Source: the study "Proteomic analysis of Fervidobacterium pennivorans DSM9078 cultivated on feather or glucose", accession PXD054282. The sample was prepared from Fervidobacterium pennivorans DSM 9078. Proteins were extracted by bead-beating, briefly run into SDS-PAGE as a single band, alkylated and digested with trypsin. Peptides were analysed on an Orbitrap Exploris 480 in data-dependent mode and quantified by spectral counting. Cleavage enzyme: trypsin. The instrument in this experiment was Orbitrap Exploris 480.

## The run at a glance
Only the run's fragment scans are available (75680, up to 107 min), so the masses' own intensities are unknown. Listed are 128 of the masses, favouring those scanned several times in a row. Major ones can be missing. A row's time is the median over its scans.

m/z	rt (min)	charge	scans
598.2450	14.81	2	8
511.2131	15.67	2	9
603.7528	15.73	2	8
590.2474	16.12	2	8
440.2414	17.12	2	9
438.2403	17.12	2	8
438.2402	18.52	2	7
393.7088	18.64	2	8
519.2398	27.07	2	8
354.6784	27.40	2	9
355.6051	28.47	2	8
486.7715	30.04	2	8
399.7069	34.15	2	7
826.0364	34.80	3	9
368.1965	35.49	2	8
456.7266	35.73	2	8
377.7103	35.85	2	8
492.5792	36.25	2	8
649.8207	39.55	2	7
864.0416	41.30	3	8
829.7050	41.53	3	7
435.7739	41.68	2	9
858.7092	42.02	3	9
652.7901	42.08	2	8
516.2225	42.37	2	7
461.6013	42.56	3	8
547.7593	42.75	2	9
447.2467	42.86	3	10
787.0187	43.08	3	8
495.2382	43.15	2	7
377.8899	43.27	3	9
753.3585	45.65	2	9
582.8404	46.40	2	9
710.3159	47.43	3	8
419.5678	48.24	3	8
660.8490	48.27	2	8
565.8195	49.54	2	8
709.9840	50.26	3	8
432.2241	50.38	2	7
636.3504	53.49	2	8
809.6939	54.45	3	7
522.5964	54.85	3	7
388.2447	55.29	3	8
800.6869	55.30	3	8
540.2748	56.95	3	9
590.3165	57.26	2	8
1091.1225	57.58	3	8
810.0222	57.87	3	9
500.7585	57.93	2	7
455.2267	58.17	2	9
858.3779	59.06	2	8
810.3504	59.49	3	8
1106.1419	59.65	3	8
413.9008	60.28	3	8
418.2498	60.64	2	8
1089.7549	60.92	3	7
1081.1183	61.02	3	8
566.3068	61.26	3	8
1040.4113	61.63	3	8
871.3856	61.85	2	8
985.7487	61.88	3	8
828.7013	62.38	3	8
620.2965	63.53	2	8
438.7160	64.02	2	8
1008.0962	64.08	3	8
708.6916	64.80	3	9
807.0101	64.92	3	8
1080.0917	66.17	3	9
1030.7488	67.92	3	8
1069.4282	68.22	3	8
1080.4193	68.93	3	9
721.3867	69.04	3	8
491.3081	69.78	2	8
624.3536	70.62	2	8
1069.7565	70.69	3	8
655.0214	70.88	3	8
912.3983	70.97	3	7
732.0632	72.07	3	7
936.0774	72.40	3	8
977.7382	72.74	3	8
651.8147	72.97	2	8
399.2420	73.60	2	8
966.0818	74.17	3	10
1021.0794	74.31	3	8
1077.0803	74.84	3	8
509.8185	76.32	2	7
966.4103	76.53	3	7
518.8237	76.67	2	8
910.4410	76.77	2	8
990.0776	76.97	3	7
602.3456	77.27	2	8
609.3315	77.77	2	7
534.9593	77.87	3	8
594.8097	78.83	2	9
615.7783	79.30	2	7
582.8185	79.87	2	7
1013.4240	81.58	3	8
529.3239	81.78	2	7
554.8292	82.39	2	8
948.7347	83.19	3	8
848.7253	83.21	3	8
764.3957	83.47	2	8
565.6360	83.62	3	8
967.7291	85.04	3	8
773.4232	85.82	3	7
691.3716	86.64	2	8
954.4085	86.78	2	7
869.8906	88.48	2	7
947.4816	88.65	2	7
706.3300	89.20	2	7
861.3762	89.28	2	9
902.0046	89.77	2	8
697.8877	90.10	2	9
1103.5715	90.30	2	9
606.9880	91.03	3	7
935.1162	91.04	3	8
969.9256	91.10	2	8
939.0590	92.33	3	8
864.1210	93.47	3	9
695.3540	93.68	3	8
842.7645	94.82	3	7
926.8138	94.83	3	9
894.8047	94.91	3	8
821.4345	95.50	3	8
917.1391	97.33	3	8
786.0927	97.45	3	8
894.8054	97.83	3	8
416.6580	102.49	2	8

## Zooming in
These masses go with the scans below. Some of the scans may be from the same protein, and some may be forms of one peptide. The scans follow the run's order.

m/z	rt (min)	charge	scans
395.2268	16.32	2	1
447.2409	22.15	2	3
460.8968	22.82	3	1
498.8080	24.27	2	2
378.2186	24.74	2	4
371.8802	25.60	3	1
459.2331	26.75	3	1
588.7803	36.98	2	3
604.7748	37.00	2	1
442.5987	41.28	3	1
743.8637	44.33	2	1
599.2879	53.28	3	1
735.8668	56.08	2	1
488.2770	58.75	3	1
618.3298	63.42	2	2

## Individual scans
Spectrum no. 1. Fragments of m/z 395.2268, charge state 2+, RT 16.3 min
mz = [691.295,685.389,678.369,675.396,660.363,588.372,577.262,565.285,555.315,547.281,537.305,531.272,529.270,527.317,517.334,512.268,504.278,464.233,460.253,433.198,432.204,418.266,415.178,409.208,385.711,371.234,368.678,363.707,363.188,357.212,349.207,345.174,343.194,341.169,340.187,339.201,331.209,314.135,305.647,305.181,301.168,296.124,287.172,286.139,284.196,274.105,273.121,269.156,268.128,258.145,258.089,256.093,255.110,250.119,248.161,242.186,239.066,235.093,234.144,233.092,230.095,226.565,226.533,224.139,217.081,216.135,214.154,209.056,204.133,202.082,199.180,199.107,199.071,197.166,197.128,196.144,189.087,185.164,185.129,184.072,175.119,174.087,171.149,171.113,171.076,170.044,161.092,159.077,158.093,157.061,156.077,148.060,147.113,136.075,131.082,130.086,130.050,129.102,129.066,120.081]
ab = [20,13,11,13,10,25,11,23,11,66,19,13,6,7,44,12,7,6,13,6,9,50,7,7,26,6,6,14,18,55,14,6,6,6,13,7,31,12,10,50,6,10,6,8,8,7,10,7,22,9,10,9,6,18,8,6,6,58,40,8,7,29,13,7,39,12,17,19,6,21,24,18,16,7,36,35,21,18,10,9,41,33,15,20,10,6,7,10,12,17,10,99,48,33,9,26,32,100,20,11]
What each peak is: 147.11 y1 +K, 234.14 y2 +S, 305.18 y3 +A, 418.27 y4 +L, 517.33 y5 +V, 588.37 y6 +A, 202.08 b2 +NS, 273.12 b3 +A, 129.10 y1-H2O, 130.09 y1-NH3, 216.14 y2-H2O, 287.17 y3-H2O, 184.07 b2-H2O, 255.11 b3-H2O, 256.09 b3-NH3, 174.09 a2, 258.15 int. SAV, 284.20 int. AVL
Possible peptides:
- NSAVLASK | confident
From: EDD domain protein, DegV family (Ferpe_0426, H9UAM3)

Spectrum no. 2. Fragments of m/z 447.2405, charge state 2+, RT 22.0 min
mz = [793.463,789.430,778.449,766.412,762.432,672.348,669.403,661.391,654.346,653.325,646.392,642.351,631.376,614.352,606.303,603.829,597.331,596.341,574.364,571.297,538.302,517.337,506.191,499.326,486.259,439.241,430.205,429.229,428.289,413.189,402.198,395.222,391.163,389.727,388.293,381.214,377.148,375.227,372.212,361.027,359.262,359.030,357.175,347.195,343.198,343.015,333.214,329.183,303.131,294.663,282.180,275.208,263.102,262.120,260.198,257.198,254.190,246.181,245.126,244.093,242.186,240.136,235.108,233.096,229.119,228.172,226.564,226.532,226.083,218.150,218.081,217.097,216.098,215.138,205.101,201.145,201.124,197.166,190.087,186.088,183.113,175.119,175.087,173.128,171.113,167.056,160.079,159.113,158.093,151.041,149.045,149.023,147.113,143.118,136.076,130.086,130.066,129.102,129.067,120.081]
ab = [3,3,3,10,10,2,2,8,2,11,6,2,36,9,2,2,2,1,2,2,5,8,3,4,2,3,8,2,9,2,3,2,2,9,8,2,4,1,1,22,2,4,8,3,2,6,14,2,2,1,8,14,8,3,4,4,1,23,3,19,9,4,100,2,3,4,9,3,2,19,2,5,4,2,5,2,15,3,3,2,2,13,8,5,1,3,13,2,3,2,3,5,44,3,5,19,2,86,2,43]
What each peak is: 147.11 y1 +K, 275.21 y2 +K, 388.29 y3 +L, 517.34 y4 +E, 631.38 y5 +N, 778.45 y6 +F, 389.73 y6^2, 263.10 b2 +DF, 377.15 b3 +N, 506.19 b4 +E, 129.10 y1-H2O, 130.09 y1-NH3, 257.20 y2-H2O, 499.33 y4-H2O, 614.35 y5-NH3, 381.21 y6-NH3^2, 235.11 a2, 357.18 int. NEL, 391.16 int. FNE, 120.08 F immonium
Possible peptides:
- DFNELKK | confident
From: EDD domain protein, DegV family (Ferpe_0426, H9UAM3)

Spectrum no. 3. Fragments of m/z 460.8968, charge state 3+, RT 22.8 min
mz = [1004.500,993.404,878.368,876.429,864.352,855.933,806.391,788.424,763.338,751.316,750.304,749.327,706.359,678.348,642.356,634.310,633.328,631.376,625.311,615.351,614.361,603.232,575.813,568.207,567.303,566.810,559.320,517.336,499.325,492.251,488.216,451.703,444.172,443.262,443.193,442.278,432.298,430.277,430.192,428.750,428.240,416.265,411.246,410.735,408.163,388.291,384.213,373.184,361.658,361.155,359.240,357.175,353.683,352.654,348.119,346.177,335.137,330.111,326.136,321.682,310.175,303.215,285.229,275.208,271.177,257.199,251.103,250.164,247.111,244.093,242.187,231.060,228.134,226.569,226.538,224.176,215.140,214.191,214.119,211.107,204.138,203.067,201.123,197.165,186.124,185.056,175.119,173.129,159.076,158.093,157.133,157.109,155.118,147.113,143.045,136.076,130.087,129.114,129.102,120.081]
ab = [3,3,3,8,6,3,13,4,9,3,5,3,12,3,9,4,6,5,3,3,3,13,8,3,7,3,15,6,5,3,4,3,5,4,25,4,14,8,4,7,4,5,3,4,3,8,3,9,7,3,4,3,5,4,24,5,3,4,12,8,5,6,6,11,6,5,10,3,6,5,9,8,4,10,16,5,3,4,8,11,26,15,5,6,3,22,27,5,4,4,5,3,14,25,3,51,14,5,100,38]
Compared with scan 2, the neutral mass is about 487.20 Da heavier. The peaks in common include that scan's y1, y2, y3, y4 and y5. Shifted by that mass, divided by the ion's charge: that scan's b2 to 750.30 (b6 here), b3 to 864.35 (b7 here), b4 to 993.40 (b8 here), y6^2 to 633.33 (y10^2 here).
What each peak is: 147.11 y1 +K, 275.21 y2 +K, 388.29 y3 +L, 517.34 y4 +E, 631.38 y5 +N, 575.81 y9^2, 384.21 y9^3, 633.33 y10^2 +D, 231.06 b2 +DD, 488.22 b4 +TR, 603.23 b5 +D, 750.30 b6 +F, 864.35 b7 +N, 993.40 b8 +E, 129.10 y1-H2O, 130.09 y1-NH3, 257.20 y2-H2O, 499.33 y4-H2O, 250.16 y4-H2O^2, 566.81 y9-H2O^2, 567.30 y9-NH3^2, 203.07 a2, 357.18 int. NEL, 373.18 int. DTR, 120.08 F immonium, 129.11 R immonium
Possible peptides:
- DDTRDFNELKK | confident
From: EDD domain protein, DegV family (Ferpe_0426, H9UAM3)

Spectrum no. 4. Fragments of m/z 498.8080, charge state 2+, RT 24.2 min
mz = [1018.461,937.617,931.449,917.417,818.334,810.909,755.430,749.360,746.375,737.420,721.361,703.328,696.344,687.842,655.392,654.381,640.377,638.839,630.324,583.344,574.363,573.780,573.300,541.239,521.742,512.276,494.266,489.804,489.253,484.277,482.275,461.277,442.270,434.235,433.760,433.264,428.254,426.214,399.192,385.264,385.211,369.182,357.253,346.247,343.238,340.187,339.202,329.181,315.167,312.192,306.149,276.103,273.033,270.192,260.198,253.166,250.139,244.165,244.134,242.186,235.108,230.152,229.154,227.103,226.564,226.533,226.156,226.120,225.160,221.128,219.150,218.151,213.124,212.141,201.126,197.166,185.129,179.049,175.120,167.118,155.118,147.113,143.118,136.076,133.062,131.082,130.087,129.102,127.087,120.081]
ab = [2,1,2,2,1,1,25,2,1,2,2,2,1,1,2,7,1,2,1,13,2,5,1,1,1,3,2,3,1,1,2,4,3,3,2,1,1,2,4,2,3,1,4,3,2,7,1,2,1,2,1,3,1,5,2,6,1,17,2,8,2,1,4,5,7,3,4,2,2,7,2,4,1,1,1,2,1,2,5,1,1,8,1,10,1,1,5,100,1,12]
What each peak is: 147.11 y1 +K, 244.17 y2 +P, 357.25 y3 +L, 583.34 y5 +PE, 654.38 y6 +A, 755.43 y7 +T, 442.27 y8^2 +K, 242.19 b2 +LK, 343.24 b3 +T, 129.10 y1-H2O, 130.09 y1-NH3, 226.16 y2-H2O, 737.42 y7-H2O, 433.26 y8-H2O^2, 225.16 b2-NH3, 489.80 precursor-H2O^2, 340.19 int. PEL
Possible peptides:
- LKTAPELPK | confident
From: EDD domain protein, DegV family (Ferpe_0426, H9UAM3)

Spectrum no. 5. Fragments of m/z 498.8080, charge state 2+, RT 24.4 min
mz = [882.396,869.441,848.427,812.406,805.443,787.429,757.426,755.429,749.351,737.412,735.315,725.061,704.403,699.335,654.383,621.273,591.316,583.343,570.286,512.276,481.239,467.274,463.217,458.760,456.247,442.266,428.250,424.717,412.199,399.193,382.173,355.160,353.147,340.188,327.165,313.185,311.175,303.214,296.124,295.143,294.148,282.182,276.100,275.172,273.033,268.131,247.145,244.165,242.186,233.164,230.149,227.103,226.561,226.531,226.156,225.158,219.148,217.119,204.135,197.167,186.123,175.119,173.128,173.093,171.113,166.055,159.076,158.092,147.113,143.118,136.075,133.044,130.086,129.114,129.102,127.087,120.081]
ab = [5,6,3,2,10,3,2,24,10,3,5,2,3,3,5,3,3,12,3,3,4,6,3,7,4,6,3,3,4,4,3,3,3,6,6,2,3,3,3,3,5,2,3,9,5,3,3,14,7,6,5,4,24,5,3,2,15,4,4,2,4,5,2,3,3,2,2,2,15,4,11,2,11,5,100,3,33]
The same precursor as scan 4 and at about the same time. Shared peaks include scan 4's b2, y1, y2, y5, y6, y7 and y8^2.
What each peak is: 147.11 y1 +K, 244.17 y2 +P, 583.34 y5 +PEL, 654.38 y6 +A, 755.43 y7 +T, 442.27 y8^2 +K, 242.19 b2 +LK, 129.10 y1-H2O, 130.09 y1-NH3, 226.16 y2-H2O, 737.41 y7-H2O, 225.16 b2-NH3
Possible peptides:
- LKTAPELPK | confident
From: EDD domain protein, DegV family (Ferpe_0426, H9UAM3)
Probable co-eluting peptide: KGIEYLM[Oxidation]K/2 at m/z 499.27, with 186.12 b2, 294.15 y2, 428.25 b4, 591.32 b5, 699.34 y5, 869.44 y7

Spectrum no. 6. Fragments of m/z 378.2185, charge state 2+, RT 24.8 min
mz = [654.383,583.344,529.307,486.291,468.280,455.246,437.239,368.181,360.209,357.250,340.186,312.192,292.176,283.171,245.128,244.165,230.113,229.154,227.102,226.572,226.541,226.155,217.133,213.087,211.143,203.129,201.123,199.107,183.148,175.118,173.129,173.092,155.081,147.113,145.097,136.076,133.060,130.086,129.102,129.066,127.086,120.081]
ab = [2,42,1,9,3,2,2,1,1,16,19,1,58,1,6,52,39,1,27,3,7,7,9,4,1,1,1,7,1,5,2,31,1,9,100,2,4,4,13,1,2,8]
Against scan 4, the neutral mass is about 241.18 Da lighter. Recurring here: scan 4's y1, y2, y3, y5 and y6.
What each peak is: 147.11 y1 +K, 244.17 y2 +P, 357.25 y3 +L, 486.29 y4 +E, 583.34 y5 +P, 292.18 y5^2, 654.38 y6 +A, 173.09 b2 +TA, 129.10 y1-H2O, 130.09 y1-NH3, 226.16 y2-H2O, 468.28 y4-H2O, 283.17 y5-H2O^2, 155.08 b2-H2O, 145.10 a2, 183.15 int. LP-CO, 199.11 int. PE-CO, 211.14 int. LP, 227.10 int. PE, 340.19 int. PEL, 437.24 int. PELP
Possible peptides:
- TAPELPK | confident
From: EDD domain protein, DegV family (Ferpe_0426, H9UAM3)

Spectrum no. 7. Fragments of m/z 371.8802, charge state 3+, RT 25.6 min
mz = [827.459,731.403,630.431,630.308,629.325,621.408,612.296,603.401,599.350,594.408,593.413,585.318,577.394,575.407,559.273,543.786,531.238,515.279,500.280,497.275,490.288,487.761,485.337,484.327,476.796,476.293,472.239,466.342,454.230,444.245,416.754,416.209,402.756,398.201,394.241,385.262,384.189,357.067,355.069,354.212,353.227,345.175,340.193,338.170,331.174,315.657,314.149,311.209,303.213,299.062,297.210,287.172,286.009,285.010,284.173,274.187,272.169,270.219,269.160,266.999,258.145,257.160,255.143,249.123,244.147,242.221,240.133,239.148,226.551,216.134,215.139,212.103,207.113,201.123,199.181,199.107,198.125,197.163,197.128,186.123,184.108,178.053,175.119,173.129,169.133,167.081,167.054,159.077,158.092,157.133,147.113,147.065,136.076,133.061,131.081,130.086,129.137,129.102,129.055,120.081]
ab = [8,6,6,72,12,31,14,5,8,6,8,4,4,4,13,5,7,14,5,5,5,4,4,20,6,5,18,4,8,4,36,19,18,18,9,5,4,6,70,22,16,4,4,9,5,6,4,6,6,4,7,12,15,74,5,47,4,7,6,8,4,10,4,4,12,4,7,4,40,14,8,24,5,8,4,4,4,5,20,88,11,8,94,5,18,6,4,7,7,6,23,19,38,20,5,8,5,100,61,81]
What each peak is: 175.12 y1 +R, 274.19 y2 +V, 186.12 y3^2 +P, 484.33 y4 +I, 599.35 y5 +D, 827.46 y7 +EV, 159.08 b2 +AS, 287.17 b3 +K, 416.21 b4 +E, 515.28 b5 +V, 258.15 b5^2, 630.31 b6 +D, 315.66 b6^2, 158.09 y1-NH3, 257.16 y2-NH3, 353.23 y3-H2O, 354.21 y3-NH3, 269.16 b3-H2O, 398.20 b4-H2O, 497.28 b5-H2O, 612.30 b6-H2O, 131.08 a2, 345.18 int. SKE, 444.25 int. SKEV, 472.24 int. KEVD
Possible peptides:
- ASKEVDIPVR | confident
From: EDD domain protein, DegV family (Ferpe_0426, H9UAM3)

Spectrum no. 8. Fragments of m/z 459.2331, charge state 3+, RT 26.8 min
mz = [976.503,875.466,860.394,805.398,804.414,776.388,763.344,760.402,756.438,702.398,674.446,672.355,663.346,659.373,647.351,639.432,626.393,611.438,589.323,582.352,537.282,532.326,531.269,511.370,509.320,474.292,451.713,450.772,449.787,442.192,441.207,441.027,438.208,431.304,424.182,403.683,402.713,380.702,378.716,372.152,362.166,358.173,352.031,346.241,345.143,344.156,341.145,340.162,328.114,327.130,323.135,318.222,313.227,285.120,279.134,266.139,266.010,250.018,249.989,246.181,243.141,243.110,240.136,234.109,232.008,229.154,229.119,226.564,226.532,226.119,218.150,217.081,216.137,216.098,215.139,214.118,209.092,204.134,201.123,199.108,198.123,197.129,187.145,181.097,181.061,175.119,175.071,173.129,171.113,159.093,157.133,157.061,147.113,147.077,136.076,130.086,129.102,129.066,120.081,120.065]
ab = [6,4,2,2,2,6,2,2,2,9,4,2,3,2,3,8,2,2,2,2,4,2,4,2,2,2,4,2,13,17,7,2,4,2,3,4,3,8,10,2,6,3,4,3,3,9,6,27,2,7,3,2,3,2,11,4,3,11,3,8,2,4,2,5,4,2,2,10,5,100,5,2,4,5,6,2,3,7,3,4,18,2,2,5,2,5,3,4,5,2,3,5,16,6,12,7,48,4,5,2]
What each peak is: 147.11 y1 +K, 218.15 y2 +A, 346.24 y3 +K, 532.33 y4 +W, 647.35 y5 +D, 776.39 y6 +E, 875.47 y7 +V, 976.50 y8 +T, 537.28 y9^2 +P, 175.07 b2 +SS, 129.10 y1-H2O, 130.09 y1-NH3, 201.12 y2-NH3, 157.06 b2-H2O, 285.12 b3-H2O, 147.08 a2, 159.09 W immonium
Possible peptides:
- SSQPTVEDWKAK | fairly confident
From: EDD domain protein, DegV family (Ferpe_0426, H9UAM3)

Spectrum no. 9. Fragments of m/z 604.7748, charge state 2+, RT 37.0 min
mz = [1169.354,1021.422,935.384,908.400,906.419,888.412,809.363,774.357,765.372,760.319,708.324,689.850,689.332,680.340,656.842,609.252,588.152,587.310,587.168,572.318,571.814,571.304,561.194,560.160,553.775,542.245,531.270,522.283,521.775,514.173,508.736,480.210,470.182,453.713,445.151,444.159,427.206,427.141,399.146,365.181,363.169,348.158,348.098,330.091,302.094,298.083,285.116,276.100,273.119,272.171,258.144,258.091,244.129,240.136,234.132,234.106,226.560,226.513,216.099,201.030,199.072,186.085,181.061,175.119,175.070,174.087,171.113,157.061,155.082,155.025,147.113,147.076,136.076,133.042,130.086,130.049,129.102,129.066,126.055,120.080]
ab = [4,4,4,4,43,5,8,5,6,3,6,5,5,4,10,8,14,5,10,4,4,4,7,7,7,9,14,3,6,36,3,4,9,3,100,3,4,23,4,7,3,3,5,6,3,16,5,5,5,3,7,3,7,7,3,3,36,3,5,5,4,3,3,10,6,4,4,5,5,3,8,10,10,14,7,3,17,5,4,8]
Compared with scan 8, this peptide measures about 167.14 Da lighter. Shared peaks include that scan's b2 and y1. Moved by the same mass: that scan's y4 to 365.18 (y2 here), y5 to 480.21 (y3 here), y6 to 609.25 (y4 here), y7 to 708.32 (y5 here), y8 to 809.36 (y6 here).
What each peak is: 147.11 y1 +K, 365.18 y2 +W[Dioxidation], 480.21 y3 +D, 609.25 y4 +E, 708.32 y5 +V, 809.36 y6 +T, 906.42 y7 +P, 453.71 y7^2, 175.07 b2 +SS, 129.10 y1-H2O, 130.09 y1-NH3, 348.16 y2-NH3, 888.41 y7-H2O, 508.74 y8-H2O^2, 157.06 b2-H2O, 285.12 b3-H2O, 147.08 a2
Possible peptides:
- SSQPTVEDW[Dioxidation]K | fairly confident
From: EDD domain protein, DegV family (Ferpe_0426, H9UAM3)

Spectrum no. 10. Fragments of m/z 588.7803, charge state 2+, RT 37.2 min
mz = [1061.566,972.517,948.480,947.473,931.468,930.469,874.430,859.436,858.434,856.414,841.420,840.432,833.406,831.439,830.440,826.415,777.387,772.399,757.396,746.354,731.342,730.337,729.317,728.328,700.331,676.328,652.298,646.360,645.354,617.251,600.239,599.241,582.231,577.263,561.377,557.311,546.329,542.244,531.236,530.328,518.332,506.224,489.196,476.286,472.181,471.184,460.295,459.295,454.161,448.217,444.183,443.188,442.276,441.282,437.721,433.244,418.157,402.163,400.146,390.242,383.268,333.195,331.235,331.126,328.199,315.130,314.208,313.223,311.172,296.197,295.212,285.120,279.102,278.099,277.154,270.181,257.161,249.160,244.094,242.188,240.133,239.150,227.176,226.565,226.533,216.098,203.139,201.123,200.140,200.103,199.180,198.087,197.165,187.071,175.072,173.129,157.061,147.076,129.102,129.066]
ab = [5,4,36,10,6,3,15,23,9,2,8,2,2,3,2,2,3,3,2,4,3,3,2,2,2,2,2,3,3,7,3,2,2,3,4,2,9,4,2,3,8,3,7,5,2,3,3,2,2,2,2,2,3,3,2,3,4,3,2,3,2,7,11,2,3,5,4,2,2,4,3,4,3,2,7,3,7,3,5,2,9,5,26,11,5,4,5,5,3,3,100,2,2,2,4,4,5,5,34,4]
Against scan 9, the neutral mass is about 31.99 Da lighter. Shared peaks include that scan's b2. Moved by the same mass: scan 9's y2 to 333.20, y3 to 448.22, y4 to 577.26, y5 to 676.33, y6 to 777.39.
What each peak is: 333.20 y2 +WK, 448.22 y3 +D, 577.26 y4 +E, 676.33 y5 +V, 777.39 y6 +T, 874.43 y7 +P, 437.72 y7^2, 175.07 b2 +SS, 129.10 y1-H2O, 856.41 y7-H2O, 157.06 b2-H2O, 285.12 b3-H2O, 147.08 a2
Possible peptides:
- SSQPTVEDWK | fairly confident
From: EDD domain protein, DegV family (Ferpe_0426, H9UAM3)

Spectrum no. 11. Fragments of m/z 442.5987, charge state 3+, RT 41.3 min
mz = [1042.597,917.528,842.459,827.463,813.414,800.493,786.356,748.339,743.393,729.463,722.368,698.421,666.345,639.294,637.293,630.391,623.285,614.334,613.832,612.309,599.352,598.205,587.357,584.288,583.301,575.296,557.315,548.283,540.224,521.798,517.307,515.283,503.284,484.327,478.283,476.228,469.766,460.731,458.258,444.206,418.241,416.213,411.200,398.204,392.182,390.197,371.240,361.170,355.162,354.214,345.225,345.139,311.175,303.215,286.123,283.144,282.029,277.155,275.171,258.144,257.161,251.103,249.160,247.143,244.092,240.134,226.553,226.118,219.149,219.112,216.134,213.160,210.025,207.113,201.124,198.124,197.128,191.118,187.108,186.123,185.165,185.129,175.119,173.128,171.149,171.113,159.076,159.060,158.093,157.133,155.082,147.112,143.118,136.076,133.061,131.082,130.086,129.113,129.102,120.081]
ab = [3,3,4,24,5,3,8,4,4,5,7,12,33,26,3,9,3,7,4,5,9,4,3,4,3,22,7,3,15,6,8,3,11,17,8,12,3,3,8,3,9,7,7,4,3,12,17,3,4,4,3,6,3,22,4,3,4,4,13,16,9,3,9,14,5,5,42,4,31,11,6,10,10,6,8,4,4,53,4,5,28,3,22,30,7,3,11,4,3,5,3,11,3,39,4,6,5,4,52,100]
Against scan 7, this peptide measures about 212.16 Da heavier. Shared peaks include that scan's y1, y3^2, y4, y5 and y7. Shifted by that mass: that scan's b6 to 842.46 (b8 here).
What each peak is: 175.12 y1 +R, 371.24 y3 +PV, 186.12 y3^2, 484.33 y4 +I, 599.35 y5 +D, 698.42 y6 +V, 827.46 y7 +E, 1042.60 y9 +SK, 521.80 y9^2, 557.32 y10^2 +A, 213.16 b2 +VL, 842.46 b8, 478.28 b9^2 +I, 158.09 y1-NH3, 257.16 y2-NH3, 354.21 y3-NH3, 469.77 b9-NH3^2, 185.17 a2, 129.11 R immonium
Possible peptides:
- VLASKEVDIPVR | confident
From: EDD domain protein, DegV family (Ferpe_0426, H9UAM3)

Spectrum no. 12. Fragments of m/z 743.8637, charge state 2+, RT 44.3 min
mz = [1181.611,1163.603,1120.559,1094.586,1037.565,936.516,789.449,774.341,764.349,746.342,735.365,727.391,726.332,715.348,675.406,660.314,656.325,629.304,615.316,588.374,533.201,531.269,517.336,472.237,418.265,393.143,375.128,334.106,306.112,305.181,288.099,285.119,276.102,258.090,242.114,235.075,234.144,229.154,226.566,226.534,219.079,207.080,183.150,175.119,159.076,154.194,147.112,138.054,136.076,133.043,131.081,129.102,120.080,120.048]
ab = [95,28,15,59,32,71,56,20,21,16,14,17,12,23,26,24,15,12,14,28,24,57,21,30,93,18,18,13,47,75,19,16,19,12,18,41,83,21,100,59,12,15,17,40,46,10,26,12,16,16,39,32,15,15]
Compared with scan 1, this peptide measures about 697.27 Da heavier. Shared peaks include scan 1's y1, y2, y3, y4, y5 and y6.
What each peak is: 147.11 y1 +K, 234.14 y2 +S, 305.18 y3 +A, 418.27 y4 +L, 517.34 y5 +V, 588.37 y6 +A, 675.41 y7 +S, 789.45 y8 +N, 936.52 y9 +F, 1037.57 y10 +T, 1094.59 y11 +G, 1181.61 y12 +S, 159.08 b2 +SA, 306.11 b3 +M[Oxidation], 393.14 b4 +S, 129.10 y1-H2O, 1163.60 y12-H2O, 656.33 y13-NH3^2, 242.11 b3-CH4SO, 288.10 b3-H2O, 375.13 b4-H2O, 533.20 b6-H2O, 131.08 a2, 735.37 precursor-NH3^2, 207.08 int. M[Oxidation]S-CO, 219.08 int. AM[Oxidation], 235.08 int. M[Oxidation]S, 120.08 F immonium
Possible peptides:
- SAM[Oxidation]SGTFNSAVLASK | confident
From: EDD domain protein, DegV family (Ferpe_0426, H9UAM3)

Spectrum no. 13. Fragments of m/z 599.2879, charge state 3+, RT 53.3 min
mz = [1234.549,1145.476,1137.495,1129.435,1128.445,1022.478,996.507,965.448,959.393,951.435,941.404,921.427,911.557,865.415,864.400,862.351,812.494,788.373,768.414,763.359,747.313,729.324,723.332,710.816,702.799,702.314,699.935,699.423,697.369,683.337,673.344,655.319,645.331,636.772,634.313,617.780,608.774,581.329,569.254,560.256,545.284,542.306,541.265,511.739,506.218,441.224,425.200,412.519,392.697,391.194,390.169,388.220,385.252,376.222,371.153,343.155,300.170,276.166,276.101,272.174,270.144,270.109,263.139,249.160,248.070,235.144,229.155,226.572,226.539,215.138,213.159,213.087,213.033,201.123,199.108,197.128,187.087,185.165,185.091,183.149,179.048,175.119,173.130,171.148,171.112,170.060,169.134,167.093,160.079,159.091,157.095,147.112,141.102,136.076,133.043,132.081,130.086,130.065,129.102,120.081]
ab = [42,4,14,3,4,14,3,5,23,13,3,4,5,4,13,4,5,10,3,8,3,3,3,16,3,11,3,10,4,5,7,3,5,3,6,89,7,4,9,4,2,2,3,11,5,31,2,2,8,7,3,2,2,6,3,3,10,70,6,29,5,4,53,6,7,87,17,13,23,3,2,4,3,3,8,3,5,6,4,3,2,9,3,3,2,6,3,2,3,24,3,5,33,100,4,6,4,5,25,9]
What each peak is: 175.12 y1 +R, 276.17 y2 +T, 391.19 y3 +D, 506.22 y4 +D, 634.31 y5 +K, 763.36 y6 +E, 864.40 y7 +T, 965.45 y8 +T, 1022.48 y9 +G, 511.74 y9^2, 1137.50 y10 +D, 569.25 y10^2, 1234.55 y11 +P, 617.78 y11^2, 710.82 y12^2 +W, 263.14 b2 +YV, 376.22 b3 +I, 560.26 y10-H2O^2, 608.77 y11-H2O^2, 702.31 y12-NH3^2, 235.14 a2, 185.09 int. PD-CO, 185.17 int. VI-CO, 213.09 int. PD, 213.16 int. VI, 270.11 int. PDG, 272.17 int. IW-CO, 300.17 int. IW, 371.15 int. PDGT, 136.08 Y immonium, 159.09 W immonium
Possible peptides:
- YVIWPDGTTEKDDTR | confident
From: EDD domain protein, DegV family (Ferpe_0426, H9UAM3)

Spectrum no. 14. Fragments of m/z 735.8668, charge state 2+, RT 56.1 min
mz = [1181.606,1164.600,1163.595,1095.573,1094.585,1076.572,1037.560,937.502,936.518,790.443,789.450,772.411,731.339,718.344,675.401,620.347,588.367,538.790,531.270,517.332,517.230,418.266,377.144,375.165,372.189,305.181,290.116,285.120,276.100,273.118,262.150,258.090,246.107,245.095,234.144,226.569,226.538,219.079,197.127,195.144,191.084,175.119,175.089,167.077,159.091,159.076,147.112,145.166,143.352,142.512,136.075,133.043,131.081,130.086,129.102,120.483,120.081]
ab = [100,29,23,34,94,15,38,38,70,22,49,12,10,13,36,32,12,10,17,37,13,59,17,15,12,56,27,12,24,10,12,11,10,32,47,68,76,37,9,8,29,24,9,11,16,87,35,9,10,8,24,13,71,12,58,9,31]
Relative to scan 12, the neutral mass is about 15.99 Da lighter. Recurring here: scan 12's y5, y6, y7, y8, y9, y10, y11 and y12. Shifted by that mass: that scan's b3 to 290.12, b4 to 377.14.
What each peak is: 147.11 y1 +K, 234.14 y2 +S, 305.18 y3 +A, 418.27 y4 +L, 517.33 y5 +V, 588.37 y6 +A, 675.40 y7 +S, 789.45 y8 +N, 936.52 y9 +F, 1037.56 y10 +T, 1094.59 y11 +G, 1181.61 y12 +S, 159.08 b2 +SA, 290.12 b3 +M, 377.14 b4 +S, 129.10 y1-H2O, 130.09 y1-NH3, 772.41 y8-NH3, 1076.57 y11-H2O, 538.79 y11-H2O^2, 1163.60 y12-H2O, 1164.60 y12-NH3, 131.08 a2, 191.08 int. MS-CO, 219.08 int. MS, 246.11 int. SGT, 258.09 int. MSG-H2O, 273.12 int. NSA, 276.10 int. MSG, 372.19 int. NSAV, 120.08 F immonium
Possible peptides:
- SAMSGTFNSAVLASK | confident
From: EDD domain protein, DegV family (Ferpe_0426, H9UAM3)

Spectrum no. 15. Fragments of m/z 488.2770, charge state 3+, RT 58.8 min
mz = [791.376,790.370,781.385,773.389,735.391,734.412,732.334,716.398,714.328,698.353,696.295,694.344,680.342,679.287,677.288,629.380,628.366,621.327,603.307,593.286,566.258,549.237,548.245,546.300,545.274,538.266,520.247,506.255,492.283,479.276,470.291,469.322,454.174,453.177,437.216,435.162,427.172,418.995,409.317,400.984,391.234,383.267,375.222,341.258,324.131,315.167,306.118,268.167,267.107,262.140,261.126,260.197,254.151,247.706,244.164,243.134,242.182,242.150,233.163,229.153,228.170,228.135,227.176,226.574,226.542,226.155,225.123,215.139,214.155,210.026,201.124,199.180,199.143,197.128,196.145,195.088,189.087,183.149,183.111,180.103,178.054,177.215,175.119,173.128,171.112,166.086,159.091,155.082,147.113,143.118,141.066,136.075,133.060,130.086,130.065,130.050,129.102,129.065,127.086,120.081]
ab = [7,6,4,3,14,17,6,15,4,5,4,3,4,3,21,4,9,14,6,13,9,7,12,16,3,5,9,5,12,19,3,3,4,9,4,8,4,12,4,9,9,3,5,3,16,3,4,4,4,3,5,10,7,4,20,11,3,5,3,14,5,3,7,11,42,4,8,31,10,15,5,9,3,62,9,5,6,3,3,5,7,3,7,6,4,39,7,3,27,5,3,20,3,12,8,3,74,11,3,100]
What each peak is: 147.11 y1 +K, 244.16 y2 +P, 391.23 y3 +F, 506.26 y4 +D, 593.29 y5 +S, 694.34 y6 +T, 781.39 y7 +S, 228.17 b2 +VK, 341.26 b3 +I, 479.28 b9^2, 129.10 y1-H2O, 130.09 y1-NH3, 226.16 y2-H2O, 120.08 F immonium
Possible peptides:
- VKILIDSTSDFPK | confident
From: EDD domain protein, DegV family (Ferpe_0426, H9UAM3)

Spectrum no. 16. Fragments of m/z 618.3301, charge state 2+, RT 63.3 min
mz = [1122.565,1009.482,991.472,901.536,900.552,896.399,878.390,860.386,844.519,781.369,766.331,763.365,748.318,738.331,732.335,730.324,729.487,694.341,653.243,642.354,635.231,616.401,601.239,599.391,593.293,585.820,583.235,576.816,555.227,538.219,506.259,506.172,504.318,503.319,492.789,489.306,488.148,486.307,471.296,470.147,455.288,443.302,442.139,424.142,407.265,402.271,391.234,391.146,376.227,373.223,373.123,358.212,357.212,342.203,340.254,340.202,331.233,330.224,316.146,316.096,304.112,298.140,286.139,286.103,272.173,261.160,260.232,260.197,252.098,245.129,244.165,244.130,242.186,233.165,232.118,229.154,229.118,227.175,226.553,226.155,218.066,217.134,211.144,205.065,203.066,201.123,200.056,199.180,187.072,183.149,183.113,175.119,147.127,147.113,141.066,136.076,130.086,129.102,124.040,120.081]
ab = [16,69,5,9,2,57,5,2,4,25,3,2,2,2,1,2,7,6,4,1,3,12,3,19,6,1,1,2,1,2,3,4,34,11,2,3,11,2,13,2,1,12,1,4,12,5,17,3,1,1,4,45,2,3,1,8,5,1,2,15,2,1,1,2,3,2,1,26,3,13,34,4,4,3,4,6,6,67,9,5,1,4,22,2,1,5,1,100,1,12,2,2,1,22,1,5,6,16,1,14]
Relative to scan 15, this peptide measures about 227.16 Da lighter. Shared peaks include scan 15's y1, y2, y3, y4, y5, y6 and y7.
What each peak is: 147.11 y1 +K, 244.17 y2 +P, 391.23 y3 +F, 506.26 y4 +D, 593.29 y5 +S, 694.34 y6 +T, 781.37 y7 +S, 896.40 y8 +D, 1009.48 y9 +I, 1122.57 y10 +L, 227.18 b2 +IL, 455.29 b4 +ID, 129.10 y1-H2O, 130.09 y1-NH3, 226.16 y2-H2O, 373.22 y3-H2O, 763.37 y7-H2O, 878.39 y8-H2O, 991.47 y9-H2O, 199.18 a2, 201.12 int. ID-CO, 203.07 int. DS, 217.13 int. FP-CO, 229.12 int. ID, 245.13 int. FP, 286.10 int. DST-H2O, 304.11 int. DST, 342.20 int. LID, 391.15 int. DSTS, 120.08 F immonium
Possible peptides:
- ILIDSTSDFPK | confident
From: EDD domain protein, DegV family (Ferpe_0426, H9UAM3)
Probable co-eluting peptide: EGM[Oxidation]GNIITAALK/2 at m/z 617.33, with 187.07 b2, 260.20 y2, 331.23 y3, 402.27 y4, 503.32 y5, 616.40 y6, 729.49 y7, 900.55 y9

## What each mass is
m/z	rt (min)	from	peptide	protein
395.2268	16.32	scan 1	NSAVLASK	EDD domain protein, DegV family (H9UAM3)
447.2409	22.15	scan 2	DFNELKK	EDD domain protein, DegV family (H9UAM3)
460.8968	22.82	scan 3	DDTRDFNELKK	EDD domain protein, DegV family (H9UAM3)
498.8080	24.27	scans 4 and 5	LKTAPELPK	EDD domain protein, DegV family (H9UAM3)
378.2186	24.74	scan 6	TAPELPK	EDD domain protein, DegV family (H9UAM3)
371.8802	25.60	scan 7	ASKEVDIPVR	EDD domain protein, DegV family (H9UAM3)
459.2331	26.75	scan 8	SSQPTVEDWKAK	EDD domain protein, DegV family (H9UAM3)
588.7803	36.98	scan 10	SSQPTVEDWK	EDD domain protein, DegV family (H9UAM3)
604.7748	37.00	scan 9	SSQPTVEDW[Dioxidation]K	EDD domain protein, DegV family (H9UAM3)
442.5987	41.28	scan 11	VLASKEVDIPVR	EDD domain protein, DegV family (H9UAM3)
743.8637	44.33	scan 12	SAM[Oxidation]SGTFNSAVLASK	EDD domain protein, DegV family (H9UAM3)
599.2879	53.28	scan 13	YVIWPDGTTEKDDTR	EDD domain protein, DegV family (H9UAM3)
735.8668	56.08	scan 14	SAMSGTFNSAVLASK	EDD domain protein, DegV family (H9UAM3)
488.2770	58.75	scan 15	VKILIDSTSDFPK	EDD domain protein, DegV family (H9UAM3)
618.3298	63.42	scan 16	ILIDSTSDFPK	EDD domain protein, DegV family (H9UAM3)

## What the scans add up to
- Scans 1, 2, 3, 4, 5, 6, 7, 8, 9, 10, 11, 12, 13, 14, 15 and 16: 13 peptides of EDD domain protein, DegV family (Ferpe_0426, H9UAM3). These scans cover residues 7-19, 33-54, 59-79 and 98-119 of its 291 residues.